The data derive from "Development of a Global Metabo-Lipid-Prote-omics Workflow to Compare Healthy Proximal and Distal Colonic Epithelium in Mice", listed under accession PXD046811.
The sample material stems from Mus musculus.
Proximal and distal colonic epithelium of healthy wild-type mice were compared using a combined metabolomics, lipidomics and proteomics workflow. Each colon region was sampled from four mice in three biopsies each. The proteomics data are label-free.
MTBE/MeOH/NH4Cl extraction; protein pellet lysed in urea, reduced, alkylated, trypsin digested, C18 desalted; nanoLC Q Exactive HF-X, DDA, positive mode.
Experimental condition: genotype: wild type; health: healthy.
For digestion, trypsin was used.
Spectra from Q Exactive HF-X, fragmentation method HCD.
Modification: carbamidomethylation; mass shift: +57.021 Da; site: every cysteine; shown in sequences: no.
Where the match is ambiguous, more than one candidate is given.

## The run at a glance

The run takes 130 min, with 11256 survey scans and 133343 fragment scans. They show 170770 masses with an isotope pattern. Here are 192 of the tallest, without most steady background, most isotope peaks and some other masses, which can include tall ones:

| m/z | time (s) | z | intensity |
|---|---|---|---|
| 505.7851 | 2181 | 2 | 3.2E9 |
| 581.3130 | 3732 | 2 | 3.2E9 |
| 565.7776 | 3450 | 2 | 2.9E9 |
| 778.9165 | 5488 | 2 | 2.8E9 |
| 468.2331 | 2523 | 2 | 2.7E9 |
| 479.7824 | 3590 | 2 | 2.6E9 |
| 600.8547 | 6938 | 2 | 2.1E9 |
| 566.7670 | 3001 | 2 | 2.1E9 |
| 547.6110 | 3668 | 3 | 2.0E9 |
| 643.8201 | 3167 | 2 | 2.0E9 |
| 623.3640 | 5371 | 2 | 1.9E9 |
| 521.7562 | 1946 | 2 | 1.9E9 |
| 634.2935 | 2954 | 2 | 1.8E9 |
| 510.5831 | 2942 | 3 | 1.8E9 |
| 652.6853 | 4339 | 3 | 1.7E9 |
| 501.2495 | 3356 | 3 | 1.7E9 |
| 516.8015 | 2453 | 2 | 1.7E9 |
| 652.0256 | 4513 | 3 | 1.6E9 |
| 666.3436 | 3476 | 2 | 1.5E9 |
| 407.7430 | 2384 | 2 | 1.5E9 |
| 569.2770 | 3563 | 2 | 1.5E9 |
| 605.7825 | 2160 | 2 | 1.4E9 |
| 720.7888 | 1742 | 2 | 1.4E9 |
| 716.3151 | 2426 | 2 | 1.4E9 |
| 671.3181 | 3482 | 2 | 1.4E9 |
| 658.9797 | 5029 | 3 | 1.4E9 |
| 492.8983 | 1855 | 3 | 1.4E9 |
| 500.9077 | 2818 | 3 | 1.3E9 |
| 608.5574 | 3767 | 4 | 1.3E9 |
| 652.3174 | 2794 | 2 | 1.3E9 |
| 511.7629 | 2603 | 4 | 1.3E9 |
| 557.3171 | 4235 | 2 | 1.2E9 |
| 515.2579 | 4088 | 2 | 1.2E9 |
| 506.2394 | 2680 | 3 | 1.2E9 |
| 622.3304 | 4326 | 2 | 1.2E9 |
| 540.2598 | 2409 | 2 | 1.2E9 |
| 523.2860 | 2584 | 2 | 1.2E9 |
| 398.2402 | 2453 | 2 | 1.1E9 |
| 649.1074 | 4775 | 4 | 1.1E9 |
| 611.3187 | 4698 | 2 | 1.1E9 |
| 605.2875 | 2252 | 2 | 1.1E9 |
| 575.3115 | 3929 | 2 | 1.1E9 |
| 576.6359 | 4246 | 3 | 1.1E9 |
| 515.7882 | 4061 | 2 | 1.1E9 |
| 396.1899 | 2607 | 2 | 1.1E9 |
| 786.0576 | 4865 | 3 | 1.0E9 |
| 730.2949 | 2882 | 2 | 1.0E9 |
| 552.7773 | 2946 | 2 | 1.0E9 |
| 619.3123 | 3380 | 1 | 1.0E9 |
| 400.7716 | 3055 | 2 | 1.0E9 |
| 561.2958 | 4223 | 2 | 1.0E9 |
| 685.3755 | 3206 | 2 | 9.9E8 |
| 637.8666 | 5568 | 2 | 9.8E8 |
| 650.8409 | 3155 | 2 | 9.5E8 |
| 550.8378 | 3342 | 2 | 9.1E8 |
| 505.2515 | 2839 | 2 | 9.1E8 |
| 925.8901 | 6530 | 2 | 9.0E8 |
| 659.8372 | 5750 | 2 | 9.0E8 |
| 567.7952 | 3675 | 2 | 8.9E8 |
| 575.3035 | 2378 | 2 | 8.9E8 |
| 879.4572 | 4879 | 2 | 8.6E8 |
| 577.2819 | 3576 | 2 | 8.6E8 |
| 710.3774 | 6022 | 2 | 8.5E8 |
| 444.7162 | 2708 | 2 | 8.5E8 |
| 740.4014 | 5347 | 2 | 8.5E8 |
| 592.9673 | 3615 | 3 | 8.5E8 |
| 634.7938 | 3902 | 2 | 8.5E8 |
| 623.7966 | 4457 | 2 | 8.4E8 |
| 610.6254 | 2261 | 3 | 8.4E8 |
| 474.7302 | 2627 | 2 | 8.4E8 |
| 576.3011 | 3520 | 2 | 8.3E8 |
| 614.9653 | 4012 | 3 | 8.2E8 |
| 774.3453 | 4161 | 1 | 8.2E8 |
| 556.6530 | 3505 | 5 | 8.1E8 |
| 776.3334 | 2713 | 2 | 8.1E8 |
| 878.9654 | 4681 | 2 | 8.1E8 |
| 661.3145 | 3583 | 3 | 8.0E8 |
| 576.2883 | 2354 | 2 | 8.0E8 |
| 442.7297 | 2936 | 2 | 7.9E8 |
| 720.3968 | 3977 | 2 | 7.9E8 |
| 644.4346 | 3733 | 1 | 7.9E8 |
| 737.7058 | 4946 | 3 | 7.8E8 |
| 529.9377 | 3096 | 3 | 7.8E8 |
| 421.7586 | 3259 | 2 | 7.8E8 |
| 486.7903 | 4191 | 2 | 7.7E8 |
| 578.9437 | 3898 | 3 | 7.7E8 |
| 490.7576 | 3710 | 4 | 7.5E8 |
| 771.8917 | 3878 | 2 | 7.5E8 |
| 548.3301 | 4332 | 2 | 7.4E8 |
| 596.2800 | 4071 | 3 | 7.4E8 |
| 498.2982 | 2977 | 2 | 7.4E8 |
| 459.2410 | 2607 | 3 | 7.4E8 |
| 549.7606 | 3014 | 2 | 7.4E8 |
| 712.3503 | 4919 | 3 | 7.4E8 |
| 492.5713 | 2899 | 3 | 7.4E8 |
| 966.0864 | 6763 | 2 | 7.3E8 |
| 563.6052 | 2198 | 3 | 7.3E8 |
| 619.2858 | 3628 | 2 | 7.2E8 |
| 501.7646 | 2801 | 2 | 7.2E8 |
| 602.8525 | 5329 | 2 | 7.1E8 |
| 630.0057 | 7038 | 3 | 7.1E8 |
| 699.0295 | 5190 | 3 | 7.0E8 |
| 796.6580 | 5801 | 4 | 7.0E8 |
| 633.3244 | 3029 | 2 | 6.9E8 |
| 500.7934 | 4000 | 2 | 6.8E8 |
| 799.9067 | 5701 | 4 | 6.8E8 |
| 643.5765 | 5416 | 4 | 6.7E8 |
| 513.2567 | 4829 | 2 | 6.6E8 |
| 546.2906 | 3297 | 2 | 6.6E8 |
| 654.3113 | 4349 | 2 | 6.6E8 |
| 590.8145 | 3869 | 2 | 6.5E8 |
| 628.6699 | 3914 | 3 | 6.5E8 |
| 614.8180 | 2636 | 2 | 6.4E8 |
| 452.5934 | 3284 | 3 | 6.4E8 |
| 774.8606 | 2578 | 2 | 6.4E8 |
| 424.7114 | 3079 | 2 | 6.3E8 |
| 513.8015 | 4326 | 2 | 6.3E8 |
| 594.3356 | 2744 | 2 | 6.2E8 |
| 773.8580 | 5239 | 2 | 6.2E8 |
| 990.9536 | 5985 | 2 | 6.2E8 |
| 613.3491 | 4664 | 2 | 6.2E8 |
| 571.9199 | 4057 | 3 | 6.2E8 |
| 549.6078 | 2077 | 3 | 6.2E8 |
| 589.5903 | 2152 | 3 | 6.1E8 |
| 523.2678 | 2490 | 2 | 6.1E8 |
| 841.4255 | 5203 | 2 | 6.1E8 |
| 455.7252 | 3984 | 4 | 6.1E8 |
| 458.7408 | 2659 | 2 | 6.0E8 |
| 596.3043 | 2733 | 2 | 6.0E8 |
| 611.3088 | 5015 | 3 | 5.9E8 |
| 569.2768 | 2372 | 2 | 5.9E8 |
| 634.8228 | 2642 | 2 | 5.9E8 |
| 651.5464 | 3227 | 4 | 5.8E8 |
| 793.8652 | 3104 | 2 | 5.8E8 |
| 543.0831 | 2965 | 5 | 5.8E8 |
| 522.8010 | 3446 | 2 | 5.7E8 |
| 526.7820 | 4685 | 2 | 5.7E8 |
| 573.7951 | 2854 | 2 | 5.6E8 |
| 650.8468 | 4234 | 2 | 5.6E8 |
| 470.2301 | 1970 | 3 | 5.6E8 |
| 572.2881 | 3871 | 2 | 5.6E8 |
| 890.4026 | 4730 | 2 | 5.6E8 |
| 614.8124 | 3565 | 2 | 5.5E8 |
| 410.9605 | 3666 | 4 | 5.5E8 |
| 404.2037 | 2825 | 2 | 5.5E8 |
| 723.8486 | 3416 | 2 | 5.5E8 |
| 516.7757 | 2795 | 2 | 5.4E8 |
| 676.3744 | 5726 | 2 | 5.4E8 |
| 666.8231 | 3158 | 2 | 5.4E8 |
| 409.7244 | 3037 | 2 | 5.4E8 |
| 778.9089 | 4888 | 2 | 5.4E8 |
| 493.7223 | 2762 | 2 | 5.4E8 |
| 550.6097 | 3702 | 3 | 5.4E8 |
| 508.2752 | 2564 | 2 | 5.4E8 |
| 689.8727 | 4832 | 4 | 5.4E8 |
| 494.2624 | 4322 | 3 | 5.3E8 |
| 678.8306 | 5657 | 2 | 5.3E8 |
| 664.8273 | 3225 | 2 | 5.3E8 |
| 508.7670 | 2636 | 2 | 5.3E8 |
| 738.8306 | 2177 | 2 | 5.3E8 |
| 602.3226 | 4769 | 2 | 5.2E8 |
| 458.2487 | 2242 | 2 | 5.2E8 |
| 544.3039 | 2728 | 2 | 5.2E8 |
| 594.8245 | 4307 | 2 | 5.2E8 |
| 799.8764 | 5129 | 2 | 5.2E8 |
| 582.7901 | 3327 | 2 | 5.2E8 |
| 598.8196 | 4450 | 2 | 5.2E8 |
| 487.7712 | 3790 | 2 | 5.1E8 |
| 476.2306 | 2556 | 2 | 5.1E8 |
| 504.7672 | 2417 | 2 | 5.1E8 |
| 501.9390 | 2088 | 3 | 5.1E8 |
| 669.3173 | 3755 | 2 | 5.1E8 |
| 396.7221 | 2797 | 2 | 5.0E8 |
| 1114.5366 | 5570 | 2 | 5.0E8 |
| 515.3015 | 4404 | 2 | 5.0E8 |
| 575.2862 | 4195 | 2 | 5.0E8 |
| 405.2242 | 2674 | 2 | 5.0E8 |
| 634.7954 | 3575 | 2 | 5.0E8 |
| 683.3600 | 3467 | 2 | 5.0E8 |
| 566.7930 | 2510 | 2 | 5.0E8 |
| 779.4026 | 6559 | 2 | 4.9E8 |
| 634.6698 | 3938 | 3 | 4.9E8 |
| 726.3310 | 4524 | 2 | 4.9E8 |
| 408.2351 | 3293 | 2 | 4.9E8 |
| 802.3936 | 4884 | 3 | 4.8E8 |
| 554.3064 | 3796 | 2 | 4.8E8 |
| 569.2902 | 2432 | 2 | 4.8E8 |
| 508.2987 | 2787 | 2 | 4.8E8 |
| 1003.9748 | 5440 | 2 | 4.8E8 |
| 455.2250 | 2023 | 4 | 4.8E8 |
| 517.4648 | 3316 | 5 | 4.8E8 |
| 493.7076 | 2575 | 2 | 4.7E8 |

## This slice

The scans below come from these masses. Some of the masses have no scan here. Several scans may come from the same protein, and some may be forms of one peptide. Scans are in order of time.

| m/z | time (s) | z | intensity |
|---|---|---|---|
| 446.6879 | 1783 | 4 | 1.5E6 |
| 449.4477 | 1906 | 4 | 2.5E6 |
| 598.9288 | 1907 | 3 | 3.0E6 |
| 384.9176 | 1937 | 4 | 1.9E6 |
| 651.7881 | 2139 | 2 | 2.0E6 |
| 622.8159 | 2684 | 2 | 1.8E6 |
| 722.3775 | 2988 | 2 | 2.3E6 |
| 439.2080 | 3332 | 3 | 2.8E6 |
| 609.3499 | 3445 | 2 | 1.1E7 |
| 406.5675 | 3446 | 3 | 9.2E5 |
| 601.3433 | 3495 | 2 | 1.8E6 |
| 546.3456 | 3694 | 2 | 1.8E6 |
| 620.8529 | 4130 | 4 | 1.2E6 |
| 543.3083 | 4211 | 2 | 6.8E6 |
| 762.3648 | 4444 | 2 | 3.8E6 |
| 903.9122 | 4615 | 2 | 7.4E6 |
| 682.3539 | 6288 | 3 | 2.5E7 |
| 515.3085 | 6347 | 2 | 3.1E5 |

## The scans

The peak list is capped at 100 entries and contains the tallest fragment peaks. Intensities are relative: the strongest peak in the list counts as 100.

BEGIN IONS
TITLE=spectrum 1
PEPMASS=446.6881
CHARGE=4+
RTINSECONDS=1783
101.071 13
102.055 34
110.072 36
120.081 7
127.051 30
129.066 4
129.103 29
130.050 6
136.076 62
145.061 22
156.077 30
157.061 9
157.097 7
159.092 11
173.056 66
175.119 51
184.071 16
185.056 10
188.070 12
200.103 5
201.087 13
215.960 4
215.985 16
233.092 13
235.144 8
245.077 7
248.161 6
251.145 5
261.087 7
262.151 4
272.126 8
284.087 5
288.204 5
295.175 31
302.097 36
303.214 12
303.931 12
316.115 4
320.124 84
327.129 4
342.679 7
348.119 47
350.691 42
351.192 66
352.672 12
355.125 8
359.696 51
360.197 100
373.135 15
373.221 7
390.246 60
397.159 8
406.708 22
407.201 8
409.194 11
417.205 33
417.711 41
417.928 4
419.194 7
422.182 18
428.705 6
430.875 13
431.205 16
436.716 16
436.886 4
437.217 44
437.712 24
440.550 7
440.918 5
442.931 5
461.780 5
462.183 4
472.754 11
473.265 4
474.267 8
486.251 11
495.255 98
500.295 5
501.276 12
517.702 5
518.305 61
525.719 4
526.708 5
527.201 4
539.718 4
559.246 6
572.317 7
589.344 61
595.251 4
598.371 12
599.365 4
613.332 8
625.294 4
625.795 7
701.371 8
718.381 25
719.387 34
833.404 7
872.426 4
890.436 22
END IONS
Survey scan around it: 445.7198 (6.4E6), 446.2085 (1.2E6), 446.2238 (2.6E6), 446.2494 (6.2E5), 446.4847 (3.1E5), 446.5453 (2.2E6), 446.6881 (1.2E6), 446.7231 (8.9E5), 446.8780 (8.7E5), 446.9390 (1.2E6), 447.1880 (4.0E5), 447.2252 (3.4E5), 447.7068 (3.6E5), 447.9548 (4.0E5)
ID: DRHWHEGCFHCSR (fairly high)
Source protein: Four and a half LIM domains protein 2 (Fhl2, O70433)
Annotated peaks:
102.06  imm. E
110.07  imm. H
120.08  imm. F
159.09  imm. W
175.12  y(1)
262.15  y(2)
397.16  y(9) 3+
409.19  b(3)
417.93  y(12) 4+
422.18  y(3)
462.18  y(7) 2+
517.70  y(8)-H2O 2+
526.71  y(8) 2+
539.72  b(8) 2+
559.25  y(4)
595.25  p 3+
Probably co-isolated: EDGARSQK (2+, m/z 445.72): b(2) 245.08, b(3) 302.10, b(4) 373.14, y(4) 518.31, y(5) 589.34

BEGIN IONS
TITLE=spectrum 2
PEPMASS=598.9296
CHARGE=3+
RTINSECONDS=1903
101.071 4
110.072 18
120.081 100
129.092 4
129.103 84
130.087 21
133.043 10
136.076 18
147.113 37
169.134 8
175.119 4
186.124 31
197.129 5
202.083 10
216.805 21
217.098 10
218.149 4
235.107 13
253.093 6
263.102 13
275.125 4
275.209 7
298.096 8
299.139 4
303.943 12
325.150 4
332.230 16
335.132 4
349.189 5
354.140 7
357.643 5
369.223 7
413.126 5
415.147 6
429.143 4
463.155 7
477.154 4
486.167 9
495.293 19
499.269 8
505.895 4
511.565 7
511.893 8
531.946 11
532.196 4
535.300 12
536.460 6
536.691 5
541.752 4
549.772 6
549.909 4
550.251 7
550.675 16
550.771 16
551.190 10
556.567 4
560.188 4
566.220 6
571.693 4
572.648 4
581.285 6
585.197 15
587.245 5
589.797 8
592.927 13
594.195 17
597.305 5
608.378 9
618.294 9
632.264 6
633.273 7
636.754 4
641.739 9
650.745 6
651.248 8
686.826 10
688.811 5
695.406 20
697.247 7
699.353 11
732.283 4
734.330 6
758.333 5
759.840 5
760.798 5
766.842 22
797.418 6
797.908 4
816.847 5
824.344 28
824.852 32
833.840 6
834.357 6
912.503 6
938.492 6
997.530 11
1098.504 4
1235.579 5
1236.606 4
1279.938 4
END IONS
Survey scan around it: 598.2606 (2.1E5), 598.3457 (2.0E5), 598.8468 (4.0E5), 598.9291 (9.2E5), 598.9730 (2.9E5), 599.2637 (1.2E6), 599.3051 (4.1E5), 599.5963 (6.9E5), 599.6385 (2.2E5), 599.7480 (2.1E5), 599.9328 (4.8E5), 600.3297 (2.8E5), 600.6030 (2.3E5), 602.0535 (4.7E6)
ID: FDCHHCNESLYGKK (high)
Source protein: Four and a half LIM domains protein 2 (Fhl2, O70433)
Annotated peaks:
110.07  imm. H
120.08  imm. F
129.10  y(1)-H2O
130.09  y(1)-NH3
133.04  imm. C(cam)
136.08  imm. Y
147.11  y(1)
186.12  int(GK)
235.11  a(2)
263.10  b(2)
275.13  int(HH)
275.21  y(2)
298.10  int(CH)
332.23  y(3)
349.19  int(YGK)
413.13  int(DCH)
429.14  b(6) 2+
477.15  b(7)-H2O 2+
486.17  b(7) 2+
495.29  y(4)
511.57  y(12) 3+
532.20  a(4)
549.77  y(9) 2+
549.91  y(13) 3+
560.19  b(4)
585.20  b(9)-H2O 2+
592.93  p-H2O 3+
594.20  b(9) 2+
608.38  y(5)
618.29  y(10) 2+
641.74  b(10)-H2O 2+
650.75  b(10) 2+
651.25  b(10) 2+ M+1
686.83  y(11) 2+
695.41  y(6)
697.25  b(5)
732.28  b(11) 2+
758.33  y(12)-NH3 2+
760.80  b(12) 2+
766.84  y(12) 2+
824.34  y(13) 2+
824.85  y(13) 2+ M+1
938.49  y(8)
1235.58  y(10)

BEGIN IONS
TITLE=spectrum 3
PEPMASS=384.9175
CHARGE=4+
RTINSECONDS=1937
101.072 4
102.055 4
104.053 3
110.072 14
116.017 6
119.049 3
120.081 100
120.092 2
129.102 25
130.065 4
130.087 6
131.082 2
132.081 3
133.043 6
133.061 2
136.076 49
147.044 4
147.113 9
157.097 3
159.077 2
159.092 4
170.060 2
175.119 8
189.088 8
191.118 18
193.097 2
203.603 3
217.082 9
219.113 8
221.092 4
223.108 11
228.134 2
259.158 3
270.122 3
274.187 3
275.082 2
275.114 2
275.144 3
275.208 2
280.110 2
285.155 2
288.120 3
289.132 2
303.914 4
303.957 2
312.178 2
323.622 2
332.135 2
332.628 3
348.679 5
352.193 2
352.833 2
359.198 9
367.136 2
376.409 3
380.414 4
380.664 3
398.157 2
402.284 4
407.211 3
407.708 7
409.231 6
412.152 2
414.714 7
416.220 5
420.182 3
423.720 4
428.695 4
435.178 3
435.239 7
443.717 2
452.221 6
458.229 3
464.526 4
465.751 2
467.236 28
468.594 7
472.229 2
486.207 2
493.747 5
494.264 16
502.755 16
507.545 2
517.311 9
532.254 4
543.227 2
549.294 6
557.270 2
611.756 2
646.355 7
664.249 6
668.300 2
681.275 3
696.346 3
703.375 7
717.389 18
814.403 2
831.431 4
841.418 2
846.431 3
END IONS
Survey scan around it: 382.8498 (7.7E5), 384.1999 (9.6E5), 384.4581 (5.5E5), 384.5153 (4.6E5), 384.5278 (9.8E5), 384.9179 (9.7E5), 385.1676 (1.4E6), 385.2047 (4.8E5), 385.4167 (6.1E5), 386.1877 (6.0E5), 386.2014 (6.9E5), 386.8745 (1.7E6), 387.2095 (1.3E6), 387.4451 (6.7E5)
ID: QWHNDCFNCKK (high)
Source protein: Four and a half LIM domains protein 2 (Fhl2, O70433)
Annotated peaks:
101.07  a(1)
110.07  imm. H
120.08  imm. F
129.10  y(1)-H2O
130.09  y(1)-NH3
133.04  imm. C(cam)
147.11  y(1)
159.09  imm. W
275.11  b(4)-NH3 2+
275.14  y(4) 2+
275.21  y(2)
332.14  b(5)-H2O 2+
332.63  b(5)-NH3 2+
348.68  y(5) 2+
367.14  int(HND)
380.41  p-H2O 4+
380.66  p-NH3 4+
412.15  b(6)-H2O 2+
420.18  y(6)-NH3 2+
428.70  y(6) 2+
435.18  b(3)-NH3
435.24  y(3)
486.21  y(7) 2+
532.25  y(4)-NH3
543.23  y(8) 2+
611.76  y(9) 2+
664.25  b(5)-NH3
681.28  b(5)
696.35  y(5)
Probably co-isolated: FASEAEDKVR (3+, m/z 384.53): y(1) 175.12, b(2) 219.11, y(2) 274.19, y(3) 402.28, y(4) 517.31, y(5) 646.36, y(6) 717.39, y(7) 846.43

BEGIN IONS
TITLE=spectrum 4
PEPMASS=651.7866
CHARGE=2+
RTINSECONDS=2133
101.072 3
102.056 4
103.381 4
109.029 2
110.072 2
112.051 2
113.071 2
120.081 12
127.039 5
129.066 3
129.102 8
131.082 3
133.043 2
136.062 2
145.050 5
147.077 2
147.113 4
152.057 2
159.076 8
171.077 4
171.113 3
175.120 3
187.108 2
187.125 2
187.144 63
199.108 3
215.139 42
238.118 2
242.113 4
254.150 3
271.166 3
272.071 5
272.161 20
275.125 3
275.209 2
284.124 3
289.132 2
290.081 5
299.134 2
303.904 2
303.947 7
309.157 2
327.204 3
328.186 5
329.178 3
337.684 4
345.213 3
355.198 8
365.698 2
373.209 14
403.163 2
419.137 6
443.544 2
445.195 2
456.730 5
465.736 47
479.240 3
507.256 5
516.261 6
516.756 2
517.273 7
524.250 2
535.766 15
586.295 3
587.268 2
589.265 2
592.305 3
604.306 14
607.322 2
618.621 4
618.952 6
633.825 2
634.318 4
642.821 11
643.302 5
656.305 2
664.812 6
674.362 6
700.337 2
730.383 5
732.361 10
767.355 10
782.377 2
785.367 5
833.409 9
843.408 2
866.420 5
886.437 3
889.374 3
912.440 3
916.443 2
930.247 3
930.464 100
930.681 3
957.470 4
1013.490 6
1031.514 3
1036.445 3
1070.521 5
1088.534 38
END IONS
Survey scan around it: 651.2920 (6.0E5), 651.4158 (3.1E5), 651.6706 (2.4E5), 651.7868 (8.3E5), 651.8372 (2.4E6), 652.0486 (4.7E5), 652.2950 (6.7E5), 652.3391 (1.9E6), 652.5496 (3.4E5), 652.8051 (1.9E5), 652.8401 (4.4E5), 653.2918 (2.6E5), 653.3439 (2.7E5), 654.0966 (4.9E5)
ID: ECFVCTACKK (fairly high)
Source protein: Four and a half LIM domains protein 2 (Fhl2, O70433)
Annotated peaks:
102.06  a(1)
120.08  imm. F
129.10  y(1)-H2O
133.04  imm. C(cam)
147.11  y(1)
272.07  b(2)-H2O
275.21  y(2)
290.08  b(2)
419.14  b(3)-H2O
507.26  y(8) 2+
587.27  y(9) 2+
607.32  y(5)
767.36  y(6)
866.42  y(7)
1013.49  y(8)
Probably co-isolated: TLGTPTQSGSTPR (2+, m/z 651.84): y(1) 175.12, b(2) 215.14, b(3) 272.16, b(4) 373.21, y(5) 517.27, y(6) 604.31, y(7) 732.36, y(8) 833.41, y(9) 930.46, y(10) 1031.51, y(11) 1088.53

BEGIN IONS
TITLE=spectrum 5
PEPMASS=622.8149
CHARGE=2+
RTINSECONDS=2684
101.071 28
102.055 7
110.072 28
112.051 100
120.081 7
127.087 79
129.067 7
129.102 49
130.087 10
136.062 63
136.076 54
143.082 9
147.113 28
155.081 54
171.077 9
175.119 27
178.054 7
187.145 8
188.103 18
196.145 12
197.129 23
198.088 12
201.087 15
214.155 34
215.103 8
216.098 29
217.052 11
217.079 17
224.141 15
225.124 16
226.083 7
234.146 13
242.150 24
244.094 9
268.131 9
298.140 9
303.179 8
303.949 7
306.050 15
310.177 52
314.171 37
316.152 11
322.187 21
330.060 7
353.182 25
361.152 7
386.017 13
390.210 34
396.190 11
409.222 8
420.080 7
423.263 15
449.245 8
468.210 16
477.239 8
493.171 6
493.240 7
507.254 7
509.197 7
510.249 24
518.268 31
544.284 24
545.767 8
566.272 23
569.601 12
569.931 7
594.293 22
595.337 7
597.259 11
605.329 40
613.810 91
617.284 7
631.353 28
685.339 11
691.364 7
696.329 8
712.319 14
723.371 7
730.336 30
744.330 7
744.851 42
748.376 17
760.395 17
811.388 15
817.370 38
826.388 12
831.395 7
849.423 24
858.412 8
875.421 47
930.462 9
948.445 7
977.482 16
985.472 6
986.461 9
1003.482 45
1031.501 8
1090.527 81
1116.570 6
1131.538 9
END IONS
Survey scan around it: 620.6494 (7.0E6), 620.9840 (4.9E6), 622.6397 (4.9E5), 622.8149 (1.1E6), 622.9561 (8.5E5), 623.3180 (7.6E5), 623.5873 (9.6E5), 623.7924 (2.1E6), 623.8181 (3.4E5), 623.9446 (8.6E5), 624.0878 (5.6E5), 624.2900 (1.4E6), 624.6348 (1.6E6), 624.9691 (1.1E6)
ID: QLQDELQSQR (high)
Source protein: Ankycorbin (Rai14, Q9EP71)
Annotated peaks:
101.07  a(1)
102.06  imm. E
175.12  y(1)
214.16  a(2)
224.14  b(2)-H2O
225.12  b(2)-NH3
242.15  b(2)
303.18  y(2)
353.18  b(3)-NH3
390.21  y(3)
468.21  b(4)-NH3
493.24  y(8)-H2O 2+
518.27  y(4)
613.81  p-H2O 2+
631.35  y(5)
760.40  y(6)
875.42  y(7)
985.47  y(8)-H2O
986.46  y(8)-NH3
1003.48  y(8)
1116.57  y(9)

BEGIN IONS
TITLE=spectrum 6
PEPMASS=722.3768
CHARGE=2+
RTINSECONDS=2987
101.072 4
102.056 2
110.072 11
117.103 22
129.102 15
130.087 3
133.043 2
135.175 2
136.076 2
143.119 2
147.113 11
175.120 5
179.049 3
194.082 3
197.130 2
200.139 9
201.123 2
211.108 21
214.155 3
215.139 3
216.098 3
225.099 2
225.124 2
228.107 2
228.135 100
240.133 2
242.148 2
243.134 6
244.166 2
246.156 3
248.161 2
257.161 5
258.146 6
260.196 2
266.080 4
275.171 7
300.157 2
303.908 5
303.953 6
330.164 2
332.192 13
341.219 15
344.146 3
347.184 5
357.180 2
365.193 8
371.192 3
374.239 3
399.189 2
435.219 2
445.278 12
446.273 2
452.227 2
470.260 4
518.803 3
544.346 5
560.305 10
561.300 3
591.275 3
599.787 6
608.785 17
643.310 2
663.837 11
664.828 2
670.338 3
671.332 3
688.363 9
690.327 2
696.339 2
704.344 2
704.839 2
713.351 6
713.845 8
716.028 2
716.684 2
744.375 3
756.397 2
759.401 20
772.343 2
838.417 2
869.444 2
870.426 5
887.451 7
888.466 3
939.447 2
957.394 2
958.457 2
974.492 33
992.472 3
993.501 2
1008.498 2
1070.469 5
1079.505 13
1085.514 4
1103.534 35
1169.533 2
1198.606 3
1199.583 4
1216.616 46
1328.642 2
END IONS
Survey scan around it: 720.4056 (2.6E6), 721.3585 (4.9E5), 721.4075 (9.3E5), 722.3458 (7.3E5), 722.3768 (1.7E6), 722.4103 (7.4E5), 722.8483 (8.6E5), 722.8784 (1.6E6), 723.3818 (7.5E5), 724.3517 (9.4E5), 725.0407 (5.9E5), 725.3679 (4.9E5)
ID: VQIESQAQDLGQK (high)
Source protein: E3 ubiquitin-protein ligase TRIM31 (Trim31, Q8R0K2)
Annotated peaks:
101.07  imm. Q
102.06  imm. E
129.10  y(1)-H2O
130.09  y(1)-NH3
147.11  y(1)
200.14  a(2)
211.11  b(2)-NH3
214.16  int(QI-CO)
215.14  int(IE-CO)
216.10  int(SQ)
225.12  int(IE-H2O)
228.14  b(2)
242.15  int(QI)
243.13  int(IE)
257.16  y(2)-H2O
258.15  y(2)-NH3
275.17  y(2)
330.16  int(IES)
332.19  y(3)
341.22  b(3)
357.18  int(QDL)
371.19  int(QIE)
445.28  y(4)
470.26  b(4)
560.31  y(5)
663.84  y(12)-H2O 2+
671.33  y(6)-NH3
688.36  y(6)
759.40  y(7)
869.44  y(8)-H2O
870.43  y(8)-NH3
887.45  y(8)
974.49  y(9)
1085.51  y(10)-H2O
1103.53  y(10)
1198.61  y(11)-H2O
1199.58  y(11)-NH3
1216.62  y(11)

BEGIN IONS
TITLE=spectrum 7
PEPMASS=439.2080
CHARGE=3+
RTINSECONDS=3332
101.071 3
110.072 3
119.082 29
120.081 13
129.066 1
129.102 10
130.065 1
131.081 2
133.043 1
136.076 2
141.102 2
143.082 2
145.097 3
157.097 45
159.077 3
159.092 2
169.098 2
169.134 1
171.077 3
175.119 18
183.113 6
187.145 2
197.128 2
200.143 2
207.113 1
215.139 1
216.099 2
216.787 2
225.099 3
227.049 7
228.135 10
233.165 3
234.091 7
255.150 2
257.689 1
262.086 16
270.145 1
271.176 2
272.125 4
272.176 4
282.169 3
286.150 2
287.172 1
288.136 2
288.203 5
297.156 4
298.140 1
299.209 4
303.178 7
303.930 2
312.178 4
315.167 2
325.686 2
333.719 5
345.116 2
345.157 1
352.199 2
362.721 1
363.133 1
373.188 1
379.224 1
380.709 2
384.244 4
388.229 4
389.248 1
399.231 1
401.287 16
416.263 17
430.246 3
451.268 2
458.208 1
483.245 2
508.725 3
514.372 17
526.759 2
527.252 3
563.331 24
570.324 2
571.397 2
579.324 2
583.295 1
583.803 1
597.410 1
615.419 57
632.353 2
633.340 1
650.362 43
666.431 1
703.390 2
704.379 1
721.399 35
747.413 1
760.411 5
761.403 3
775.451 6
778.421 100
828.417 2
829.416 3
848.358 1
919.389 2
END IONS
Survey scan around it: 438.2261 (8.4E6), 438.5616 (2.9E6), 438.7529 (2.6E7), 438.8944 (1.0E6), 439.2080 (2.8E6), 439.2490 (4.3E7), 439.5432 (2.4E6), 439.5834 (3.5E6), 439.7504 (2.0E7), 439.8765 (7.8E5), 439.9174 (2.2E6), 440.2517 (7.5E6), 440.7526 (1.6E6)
ID: WLPAEYEDHR (fairly high)
Source protein: Eosinophil peroxidase (Epx, P49290)
Annotated peaks:
110.07  imm. H
136.08  imm. Y
159.09  imm. W
175.12  y(1)
272.18  a(2)
312.18  y(2)
508.73  y(8) 2+
848.36  y(6)
919.39  y(7)
Probably co-isolated: AADKLAPAQYIR (3+, m/z 439.58): b(2) 143.08, y(2) 288.20, y(3) 451.27, b(6) 570.32, y(4) 579.32, y(5) 650.36, y(6) 747.41

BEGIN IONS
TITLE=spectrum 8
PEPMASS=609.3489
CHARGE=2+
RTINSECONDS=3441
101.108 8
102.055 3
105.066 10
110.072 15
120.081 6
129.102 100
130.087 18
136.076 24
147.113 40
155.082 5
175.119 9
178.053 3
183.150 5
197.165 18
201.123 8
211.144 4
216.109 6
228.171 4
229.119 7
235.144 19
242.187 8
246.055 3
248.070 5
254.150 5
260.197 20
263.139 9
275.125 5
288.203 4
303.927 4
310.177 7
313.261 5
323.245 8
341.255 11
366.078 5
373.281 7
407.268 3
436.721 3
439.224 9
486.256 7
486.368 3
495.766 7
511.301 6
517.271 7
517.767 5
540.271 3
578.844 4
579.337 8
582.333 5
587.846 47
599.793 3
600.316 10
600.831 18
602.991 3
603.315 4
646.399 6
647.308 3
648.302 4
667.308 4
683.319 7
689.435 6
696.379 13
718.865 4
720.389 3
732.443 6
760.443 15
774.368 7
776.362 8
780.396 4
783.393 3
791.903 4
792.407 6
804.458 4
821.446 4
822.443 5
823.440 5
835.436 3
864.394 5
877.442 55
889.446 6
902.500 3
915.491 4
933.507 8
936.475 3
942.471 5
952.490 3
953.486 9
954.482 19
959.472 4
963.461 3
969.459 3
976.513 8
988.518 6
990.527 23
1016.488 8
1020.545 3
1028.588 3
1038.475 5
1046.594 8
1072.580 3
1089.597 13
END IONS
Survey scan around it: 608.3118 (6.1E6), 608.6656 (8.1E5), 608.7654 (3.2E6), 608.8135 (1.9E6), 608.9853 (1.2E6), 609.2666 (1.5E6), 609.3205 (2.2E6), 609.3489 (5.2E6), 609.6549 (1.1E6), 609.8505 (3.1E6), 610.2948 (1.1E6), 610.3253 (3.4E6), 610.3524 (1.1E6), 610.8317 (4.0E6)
ID: KVLPLEEAYR (high)
Source protein: EH domain-containing protein 4 (Ehd4, Q9EQP2)
Annotated peaks:
101.11  a(1)
102.06  imm. E
136.08  imm. Y
175.12  y(1)
211.14  b(2)-NH3
228.17  b(2)
313.26  a(3)
323.25  b(3)-H2O
341.26  b(3)
439.22  y(7) 2+
495.77  y(8) 2+
540.27  int(PLEEA)
600.83  p-NH3 2+
667.31  y(5)
780.40  y(6)
877.44  y(7)
990.53  y(8)
1089.60  y(9)

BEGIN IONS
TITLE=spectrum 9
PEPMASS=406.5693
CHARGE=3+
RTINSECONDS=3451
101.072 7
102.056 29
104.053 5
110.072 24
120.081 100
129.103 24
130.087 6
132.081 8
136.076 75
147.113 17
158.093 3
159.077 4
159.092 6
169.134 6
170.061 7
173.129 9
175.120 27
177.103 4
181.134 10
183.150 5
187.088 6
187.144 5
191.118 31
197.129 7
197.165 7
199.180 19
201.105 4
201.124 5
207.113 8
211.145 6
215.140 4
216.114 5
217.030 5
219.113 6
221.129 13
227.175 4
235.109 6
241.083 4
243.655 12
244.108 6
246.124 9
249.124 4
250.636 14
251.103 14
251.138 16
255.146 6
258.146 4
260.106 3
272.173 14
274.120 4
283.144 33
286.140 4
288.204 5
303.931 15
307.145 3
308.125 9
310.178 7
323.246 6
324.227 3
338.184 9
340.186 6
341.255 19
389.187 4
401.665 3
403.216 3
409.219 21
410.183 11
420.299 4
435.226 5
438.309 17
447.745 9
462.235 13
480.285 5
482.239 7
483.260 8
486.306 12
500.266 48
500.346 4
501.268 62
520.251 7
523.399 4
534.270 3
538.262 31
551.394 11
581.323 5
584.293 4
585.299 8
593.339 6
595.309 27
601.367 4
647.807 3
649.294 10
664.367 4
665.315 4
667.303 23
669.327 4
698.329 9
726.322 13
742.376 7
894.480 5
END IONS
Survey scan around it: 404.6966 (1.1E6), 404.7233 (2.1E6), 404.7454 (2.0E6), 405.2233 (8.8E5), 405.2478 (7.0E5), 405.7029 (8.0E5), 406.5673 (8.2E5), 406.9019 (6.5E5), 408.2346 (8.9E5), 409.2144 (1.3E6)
Same neutral mass as scan 8, at another charge and at about the same time. Shared peaks include that scan's b(3), y(1) and y(5).
ID: KVLPLEEAYR (high)
Source protein: EH domain-containing protein 4 (Ehd4, Q9EQP2)
Annotated peaks:
102.06  imm. E
136.08  imm. Y
158.09  y(1)-NH3
175.12  y(1)
211.15  b(2)-NH3
323.25  b(3)-H2O
324.23  b(3)-NH3
338.18  y(2)
340.19  int(PLE)
341.26  b(3)
409.22  y(3)
420.30  b(4)-H2O
438.31  b(4)
520.25  y(4)-H2O
523.40  a(5)
538.26  y(4)
551.39  b(5)
649.29  y(5)-H2O
667.30  y(5)

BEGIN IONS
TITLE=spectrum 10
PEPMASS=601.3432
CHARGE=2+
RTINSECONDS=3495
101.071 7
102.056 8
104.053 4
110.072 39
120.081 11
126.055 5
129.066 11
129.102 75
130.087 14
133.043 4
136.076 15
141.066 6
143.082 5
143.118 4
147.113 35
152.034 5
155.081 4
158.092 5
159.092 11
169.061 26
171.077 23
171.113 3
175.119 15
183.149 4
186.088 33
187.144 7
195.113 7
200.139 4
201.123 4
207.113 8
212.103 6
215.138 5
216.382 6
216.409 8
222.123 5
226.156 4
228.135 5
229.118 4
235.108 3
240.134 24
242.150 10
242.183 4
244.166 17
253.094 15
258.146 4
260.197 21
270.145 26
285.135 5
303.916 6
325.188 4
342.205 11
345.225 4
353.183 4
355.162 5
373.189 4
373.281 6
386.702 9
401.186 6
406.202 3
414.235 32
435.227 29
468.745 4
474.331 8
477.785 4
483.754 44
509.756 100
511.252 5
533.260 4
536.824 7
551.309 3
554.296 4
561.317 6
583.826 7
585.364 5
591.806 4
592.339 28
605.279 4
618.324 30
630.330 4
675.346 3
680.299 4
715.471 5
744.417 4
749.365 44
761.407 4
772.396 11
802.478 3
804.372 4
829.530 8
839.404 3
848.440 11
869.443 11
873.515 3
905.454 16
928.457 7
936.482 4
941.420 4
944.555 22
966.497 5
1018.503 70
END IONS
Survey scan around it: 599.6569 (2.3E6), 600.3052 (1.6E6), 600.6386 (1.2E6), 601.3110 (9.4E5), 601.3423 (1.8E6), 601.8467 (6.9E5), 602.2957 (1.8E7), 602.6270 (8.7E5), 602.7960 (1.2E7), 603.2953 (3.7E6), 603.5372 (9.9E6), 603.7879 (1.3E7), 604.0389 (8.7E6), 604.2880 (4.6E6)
ID: EKDNIQTLLK (high)
Source protein: Ankycorbin (Rai14, Q9EP71)
Annotated peaks:
101.07  imm. Q
102.06  a(1)
129.10  y(1)-H2O
130.09  y(1)-NH3
147.11  y(1)
240.13  b(2)-H2O
258.15  b(2)
260.20  y(2)
355.16  b(3)-H2O
373.28  y(3)
406.20  b(7)-H2O 2+
474.33  y(4)
536.82  y(9) 2+
585.36  y(5)-NH3
592.34  p-H2O 2+
715.47  y(6)
829.53  y(7)
944.56  y(8)

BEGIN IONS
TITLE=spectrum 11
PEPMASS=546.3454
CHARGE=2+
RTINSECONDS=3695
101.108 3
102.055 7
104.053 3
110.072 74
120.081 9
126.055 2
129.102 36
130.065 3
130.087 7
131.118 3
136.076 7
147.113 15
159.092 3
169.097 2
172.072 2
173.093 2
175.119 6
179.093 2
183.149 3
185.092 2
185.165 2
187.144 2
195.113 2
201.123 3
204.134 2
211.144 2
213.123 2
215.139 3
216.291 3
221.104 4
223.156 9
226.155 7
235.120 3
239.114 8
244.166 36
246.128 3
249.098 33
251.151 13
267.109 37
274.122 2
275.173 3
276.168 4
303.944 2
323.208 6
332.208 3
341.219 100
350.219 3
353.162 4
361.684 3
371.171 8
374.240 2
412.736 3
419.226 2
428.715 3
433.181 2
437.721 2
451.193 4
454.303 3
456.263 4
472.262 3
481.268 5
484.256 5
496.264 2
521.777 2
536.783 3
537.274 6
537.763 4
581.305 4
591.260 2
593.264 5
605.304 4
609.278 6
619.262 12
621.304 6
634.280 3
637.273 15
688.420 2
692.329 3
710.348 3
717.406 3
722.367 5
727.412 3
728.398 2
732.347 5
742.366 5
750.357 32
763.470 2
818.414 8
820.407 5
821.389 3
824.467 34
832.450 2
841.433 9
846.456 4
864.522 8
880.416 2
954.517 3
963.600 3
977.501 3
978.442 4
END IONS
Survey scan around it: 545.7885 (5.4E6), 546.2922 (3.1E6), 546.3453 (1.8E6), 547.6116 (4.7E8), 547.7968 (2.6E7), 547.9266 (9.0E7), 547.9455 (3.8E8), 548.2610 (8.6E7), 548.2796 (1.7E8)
ID: KVTLYIVAGK (fairly high)
Source protein: E3 ubiquitin-protein ligase TRIM31 (Trim31, Q8R0K2)
Annotated peaks:
101.11  a(1)
129.10  y(1)-H2O
130.09  y(1)-NH3
136.08  imm. Y
147.11  y(1)
204.13  y(2)
211.14  b(2)-NH3
244.17  y(5) 2+
275.17  y(3)
374.24  y(4)
763.47  y(7)
864.52  y(8)
963.60  y(9)

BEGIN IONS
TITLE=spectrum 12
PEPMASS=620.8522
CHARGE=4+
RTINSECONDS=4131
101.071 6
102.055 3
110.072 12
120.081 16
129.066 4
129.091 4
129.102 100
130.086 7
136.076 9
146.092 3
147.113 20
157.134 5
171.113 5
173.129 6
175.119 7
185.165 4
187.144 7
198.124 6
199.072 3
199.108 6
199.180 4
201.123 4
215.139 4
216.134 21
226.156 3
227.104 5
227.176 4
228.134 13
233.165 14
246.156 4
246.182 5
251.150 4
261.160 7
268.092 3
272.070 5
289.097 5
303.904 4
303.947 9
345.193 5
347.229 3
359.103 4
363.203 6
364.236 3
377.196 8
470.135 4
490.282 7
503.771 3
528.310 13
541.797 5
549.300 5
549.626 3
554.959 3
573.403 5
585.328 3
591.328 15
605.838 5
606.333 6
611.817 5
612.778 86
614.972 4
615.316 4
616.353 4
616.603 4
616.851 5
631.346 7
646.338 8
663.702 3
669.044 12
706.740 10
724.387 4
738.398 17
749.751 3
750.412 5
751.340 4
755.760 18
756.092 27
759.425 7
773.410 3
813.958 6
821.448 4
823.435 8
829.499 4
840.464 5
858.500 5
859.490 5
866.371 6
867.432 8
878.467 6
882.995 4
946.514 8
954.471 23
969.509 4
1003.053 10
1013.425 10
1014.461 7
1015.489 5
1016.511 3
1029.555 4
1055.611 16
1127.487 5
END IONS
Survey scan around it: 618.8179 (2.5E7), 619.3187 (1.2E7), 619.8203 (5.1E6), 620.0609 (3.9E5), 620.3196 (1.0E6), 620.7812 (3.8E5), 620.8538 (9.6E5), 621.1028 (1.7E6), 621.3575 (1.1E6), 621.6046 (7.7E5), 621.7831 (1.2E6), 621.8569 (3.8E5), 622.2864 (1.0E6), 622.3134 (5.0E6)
ID: SKFILGAHSINKEPEQQILTVK (high)
Source protein: Granzyme A (Gzma, P11032)
Annotated peaks:
101.07  imm. Q
102.06  imm. E
110.07  imm. H
120.08  imm. F
129.10  y(1)-H2O
130.09  y(1)-NH3
147.11  y(1)
198.12  b(2)-H2O
199.11  b(2)-NH3
216.13  b(2)
246.18  y(2)
345.19  b(3)-H2O
347.23  y(3)
363.20  b(3)
528.31  y(9) 2+
573.40  y(5)
616.35  p-H2O 4+
616.60  p-H2O 4+ M+1
616.85  p-H2O 4+ M+2
631.35  y(17) 3+
669.04  y(18) 3+
706.74  y(19) 3+
755.76  y(20) 3+
756.09  y(20) 3+ M+1
813.96  y(14) 2+
946.51  y(17) 2+
1003.05  y(18) 2+
1055.61  y(9)
Probably co-isolated: QCSEFTLMAR (2+, m/z 621.78): y(1) 175.12, y(2) 246.16, b(2) 289.10, y(3) 377.20, y(4) 490.28, y(5) 591.33, y(6) 738.40, b(7) 866.37, y(8) 954.47

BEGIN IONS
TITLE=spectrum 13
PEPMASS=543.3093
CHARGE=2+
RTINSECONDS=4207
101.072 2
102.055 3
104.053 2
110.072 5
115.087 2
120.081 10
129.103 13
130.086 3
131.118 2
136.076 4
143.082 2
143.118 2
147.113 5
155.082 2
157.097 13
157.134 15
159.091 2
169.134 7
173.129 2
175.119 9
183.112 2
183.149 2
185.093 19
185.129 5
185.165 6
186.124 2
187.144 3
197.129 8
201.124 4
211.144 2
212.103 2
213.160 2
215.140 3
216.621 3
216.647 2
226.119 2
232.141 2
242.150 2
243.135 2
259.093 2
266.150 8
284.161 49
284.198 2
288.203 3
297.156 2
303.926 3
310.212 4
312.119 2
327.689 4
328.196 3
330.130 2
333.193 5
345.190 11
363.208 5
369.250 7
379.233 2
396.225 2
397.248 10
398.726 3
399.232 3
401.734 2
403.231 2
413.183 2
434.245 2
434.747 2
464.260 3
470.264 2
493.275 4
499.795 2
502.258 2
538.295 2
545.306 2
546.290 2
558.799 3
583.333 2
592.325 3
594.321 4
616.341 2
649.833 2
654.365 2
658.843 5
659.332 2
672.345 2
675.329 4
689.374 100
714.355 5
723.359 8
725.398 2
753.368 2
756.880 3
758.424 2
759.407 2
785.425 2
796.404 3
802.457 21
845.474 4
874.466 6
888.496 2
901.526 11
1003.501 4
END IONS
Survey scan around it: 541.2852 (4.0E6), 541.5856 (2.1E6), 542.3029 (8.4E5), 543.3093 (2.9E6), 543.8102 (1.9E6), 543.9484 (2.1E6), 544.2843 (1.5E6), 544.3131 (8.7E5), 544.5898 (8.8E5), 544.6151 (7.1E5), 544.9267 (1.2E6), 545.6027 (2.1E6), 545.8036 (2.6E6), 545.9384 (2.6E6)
ID: SPVLPQAFAR (high)
Source protein: 26S proteasome non-ATPase regulatory subunit 9 (Psmd9, Q9CR00)
Annotated peaks:
101.07  imm. Q
120.08  imm. F
157.10  a(2)
169.13  int(PV-CO)
175.12  y(1)
183.15  int(LP-CO)
185.09  b(2)
185.17  int(VL-CO)
197.13  int(PV)
211.14  int(LP)
213.16  int(VL)
226.12  int(PQ)
266.15  b(3)-H2O
284.16  b(3)
297.16  int(PQA)
310.21  int(PVL)
345.19  y(6) 2+
369.25  a(4)
379.23  b(4)-H2O
397.25  b(4)
401.73  y(7) 2+
464.26  y(4)
499.80  y(9) 2+
592.33  y(5)
672.35  y(6)-NH3
689.37  y(6)
785.43  y(7)-NH3
802.46  y(7)
901.53  y(8)

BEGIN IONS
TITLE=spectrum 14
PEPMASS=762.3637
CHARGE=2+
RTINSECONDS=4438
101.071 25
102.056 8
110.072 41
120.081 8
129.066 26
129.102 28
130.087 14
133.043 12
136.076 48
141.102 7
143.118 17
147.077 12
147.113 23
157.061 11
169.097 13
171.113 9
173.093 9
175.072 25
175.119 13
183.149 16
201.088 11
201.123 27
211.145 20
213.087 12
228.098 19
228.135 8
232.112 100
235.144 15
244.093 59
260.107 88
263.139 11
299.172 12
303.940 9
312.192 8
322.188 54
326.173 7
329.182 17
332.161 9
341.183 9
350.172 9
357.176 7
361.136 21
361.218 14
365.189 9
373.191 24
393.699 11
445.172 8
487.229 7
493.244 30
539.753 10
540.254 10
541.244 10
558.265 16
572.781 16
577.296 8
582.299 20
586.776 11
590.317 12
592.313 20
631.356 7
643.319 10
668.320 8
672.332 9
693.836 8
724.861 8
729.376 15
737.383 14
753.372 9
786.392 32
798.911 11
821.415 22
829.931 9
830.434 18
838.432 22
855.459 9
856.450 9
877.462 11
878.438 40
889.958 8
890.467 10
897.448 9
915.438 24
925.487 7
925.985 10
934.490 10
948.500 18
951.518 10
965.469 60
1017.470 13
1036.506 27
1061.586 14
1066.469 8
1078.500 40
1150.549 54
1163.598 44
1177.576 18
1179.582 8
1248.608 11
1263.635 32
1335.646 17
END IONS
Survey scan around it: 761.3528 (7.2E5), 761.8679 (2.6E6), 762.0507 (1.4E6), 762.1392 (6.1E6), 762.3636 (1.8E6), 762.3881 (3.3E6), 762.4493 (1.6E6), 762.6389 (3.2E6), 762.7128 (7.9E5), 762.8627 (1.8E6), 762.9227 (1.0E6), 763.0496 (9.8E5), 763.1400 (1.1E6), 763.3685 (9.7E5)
ID: SSADPDLTFSQDLK (high)
Source protein: E3 ubiquitin-protein ligase TRIM31 (Trim31, Q8R0K2)
Annotated peaks:
101.07  imm. Q
120.08  imm. F
129.10  y(1)-H2O
130.09  y(1)-NH3
147.08  a(2)
147.11  y(1)
157.06  b(2)-H2O
175.07  b(2)
228.10  b(3)-H2O
361.14  b(4)
582.30  y(10) 2+
590.32  y(5)
737.38  y(6)
838.43  y(7)
934.49  y(8)-NH3
951.52  y(8)
1163.60  y(10)
Probably co-isolated: VYSILASTLKDEGK (2+, m/z 762.42): b(2) 263.14, b(3) 350.17, y(8) 877.46, y(9) 948.50, y(10) 1061.59

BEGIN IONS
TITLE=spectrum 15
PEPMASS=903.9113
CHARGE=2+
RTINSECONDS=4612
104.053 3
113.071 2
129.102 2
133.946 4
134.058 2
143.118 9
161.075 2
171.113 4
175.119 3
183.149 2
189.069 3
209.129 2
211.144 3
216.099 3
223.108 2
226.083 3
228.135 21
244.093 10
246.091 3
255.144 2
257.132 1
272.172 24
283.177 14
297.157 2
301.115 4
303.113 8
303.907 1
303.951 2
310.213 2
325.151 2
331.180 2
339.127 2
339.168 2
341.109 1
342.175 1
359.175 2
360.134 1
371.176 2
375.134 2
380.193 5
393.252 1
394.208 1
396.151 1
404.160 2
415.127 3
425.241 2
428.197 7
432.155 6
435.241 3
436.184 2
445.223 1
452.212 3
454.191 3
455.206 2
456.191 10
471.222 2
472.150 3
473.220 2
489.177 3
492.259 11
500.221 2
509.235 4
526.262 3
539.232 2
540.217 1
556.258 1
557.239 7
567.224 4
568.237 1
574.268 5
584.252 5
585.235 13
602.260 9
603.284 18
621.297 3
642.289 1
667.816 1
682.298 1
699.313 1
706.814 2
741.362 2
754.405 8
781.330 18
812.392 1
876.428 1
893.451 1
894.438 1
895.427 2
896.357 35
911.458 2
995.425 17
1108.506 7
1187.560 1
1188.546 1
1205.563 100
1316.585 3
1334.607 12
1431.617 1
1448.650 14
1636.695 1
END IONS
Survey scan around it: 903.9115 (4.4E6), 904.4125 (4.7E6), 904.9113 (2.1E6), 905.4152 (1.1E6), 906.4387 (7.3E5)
ID: GIGMNEPLVDCEGYPR (high)
Source protein: 26S proteasome non-ATPase regulatory subunit 9 (Psmd9, Q9CR00)
Annotated peaks:
104.05  imm. M
143.12  a(2)
161.08  int(GM-CO)
171.11  b(2)
175.12  y(1)
183.15  int(PL-CO)
189.07  int(GM)
211.14  int(PL)
216.10  int(NE-CO)
226.08  int(NE-H2O)
228.14  b(3)
244.09  int(NE)
246.09  int(MN)
255.14  y(2)-NH3
272.17  y(2)
303.11  int(GMN)
310.21  int(PLV)
331.18  a(4)
359.18  b(4)
375.13  int(MNE)
425.24  int(PLVD)
432.16  int(GMNE)
435.24  y(3)
445.22  a(5)
455.21  b(5)-H2O
456.19  b(5)-NH3
473.22  b(5)
492.26  y(4)
574.27  a(6)
584.25  b(6)-H2O
585.24  b(6)-NH3
602.26  b(6)
603.28  y(10) 2+
621.30  y(5)
699.31  b(7)
781.33  y(6)
812.39  b(8)
893.45  b(9)-H2O
894.44  b(9)-NH3
896.36  y(7)
911.46  b(9)
995.43  y(8)
1108.51  y(9)
1187.56  y(10)-H2O
1188.55  y(10)-NH3
1205.56  y(10)
1316.59  y(11)-H2O
1334.61  y(11)
1431.62  y(12)-NH3
1448.65  y(12)
1636.70  y(14)

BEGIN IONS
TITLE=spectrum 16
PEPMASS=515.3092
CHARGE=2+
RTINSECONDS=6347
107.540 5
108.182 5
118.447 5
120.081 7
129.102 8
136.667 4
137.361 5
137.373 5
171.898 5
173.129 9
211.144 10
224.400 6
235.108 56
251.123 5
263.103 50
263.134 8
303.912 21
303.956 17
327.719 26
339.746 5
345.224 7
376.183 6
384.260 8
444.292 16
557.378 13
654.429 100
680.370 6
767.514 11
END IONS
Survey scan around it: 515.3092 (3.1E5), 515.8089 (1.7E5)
ID: DFLPLVLGR (high)
Source protein: Eosinophil peroxidase (Epx, P49290)
Annotated peaks:
120.08  imm. F
211.14  int(LP)
235.11  a(2)
263.10  b(2)
327.72  y(6) 2+
345.22  y(3)
376.18  b(3)
384.26  y(7) 2+
444.29  y(4)
557.38  y(5)
654.43  y(6)
767.51  y(7)

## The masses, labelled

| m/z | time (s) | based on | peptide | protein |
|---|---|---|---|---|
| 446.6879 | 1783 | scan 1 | DRHWHEGCFHCSR | Fhl2 |
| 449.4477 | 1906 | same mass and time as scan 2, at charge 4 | FDCHHCNESLYGKK | Fhl2 |
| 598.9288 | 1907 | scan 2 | FDCHHCNESLYGKK | Fhl2 |
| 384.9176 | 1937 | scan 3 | QWHNDCFNCKK | Fhl2 |
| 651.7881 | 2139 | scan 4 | ECFVCTACKK | Fhl2 |
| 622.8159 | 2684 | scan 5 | QLQDELQSQR | Rai14 |
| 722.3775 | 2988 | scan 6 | VQIESQAQDLGQK | Trim31 |
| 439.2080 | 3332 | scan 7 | WLPAEYEDHR | Epx |
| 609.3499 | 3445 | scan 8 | KVLPLEEAYR | Ehd4 |
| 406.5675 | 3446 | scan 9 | KVLPLEEAYR | Ehd4 |
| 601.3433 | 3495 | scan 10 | EKDNIQTLLK | Rai14 |
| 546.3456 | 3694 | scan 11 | KVTLYIVAGK | Trim31 |
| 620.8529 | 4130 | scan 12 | SKFILGAHSINKEPEQQILTVK | Gzma |
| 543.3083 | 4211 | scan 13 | SPVLPQAFAR | Psmd9 |
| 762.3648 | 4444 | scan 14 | SSADPDLTFSQDLK | Trim31 |
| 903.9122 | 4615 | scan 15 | GIGMNEPLVDCEGYPR | Psmd9 |
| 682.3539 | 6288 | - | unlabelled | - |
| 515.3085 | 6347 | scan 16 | DFLPLVLGR | Epx |

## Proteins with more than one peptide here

- Scans 1, 2, 3 and 4: 4 peptides of Four and a half LIM domains protein 2 (Fhl2, O70433). These scans cover residues 5-18, 58-70, 184-193 and 243-253 of its 279 residues.
- Scans 5 and 10: 2 peptides of Ankycorbin (Rai14, Q9EP71). These scans cover residues 455-464 and 833-842 of its 979 residues.
- Scans 6, 11 and 14: 3 peptides of E3 ubiquitin-protein ligase TRIM31 (Trim31, Q8R0K2). These scans cover residues 139-151 and 340-363 of its 507 residues.
- Scans 7 and 16: 2 peptides of Eosinophil peroxidase (Epx, P49290). These scans cover residues 171-180 and 434-442 of its 716 residues.
- Scans 13 and 15: 2 peptides of 26S proteasome non-ATPase regulatory subunit 9 (Psmd9, Q9CR00). These scans cover residues 49-64 and 128-137 of its 222 residues.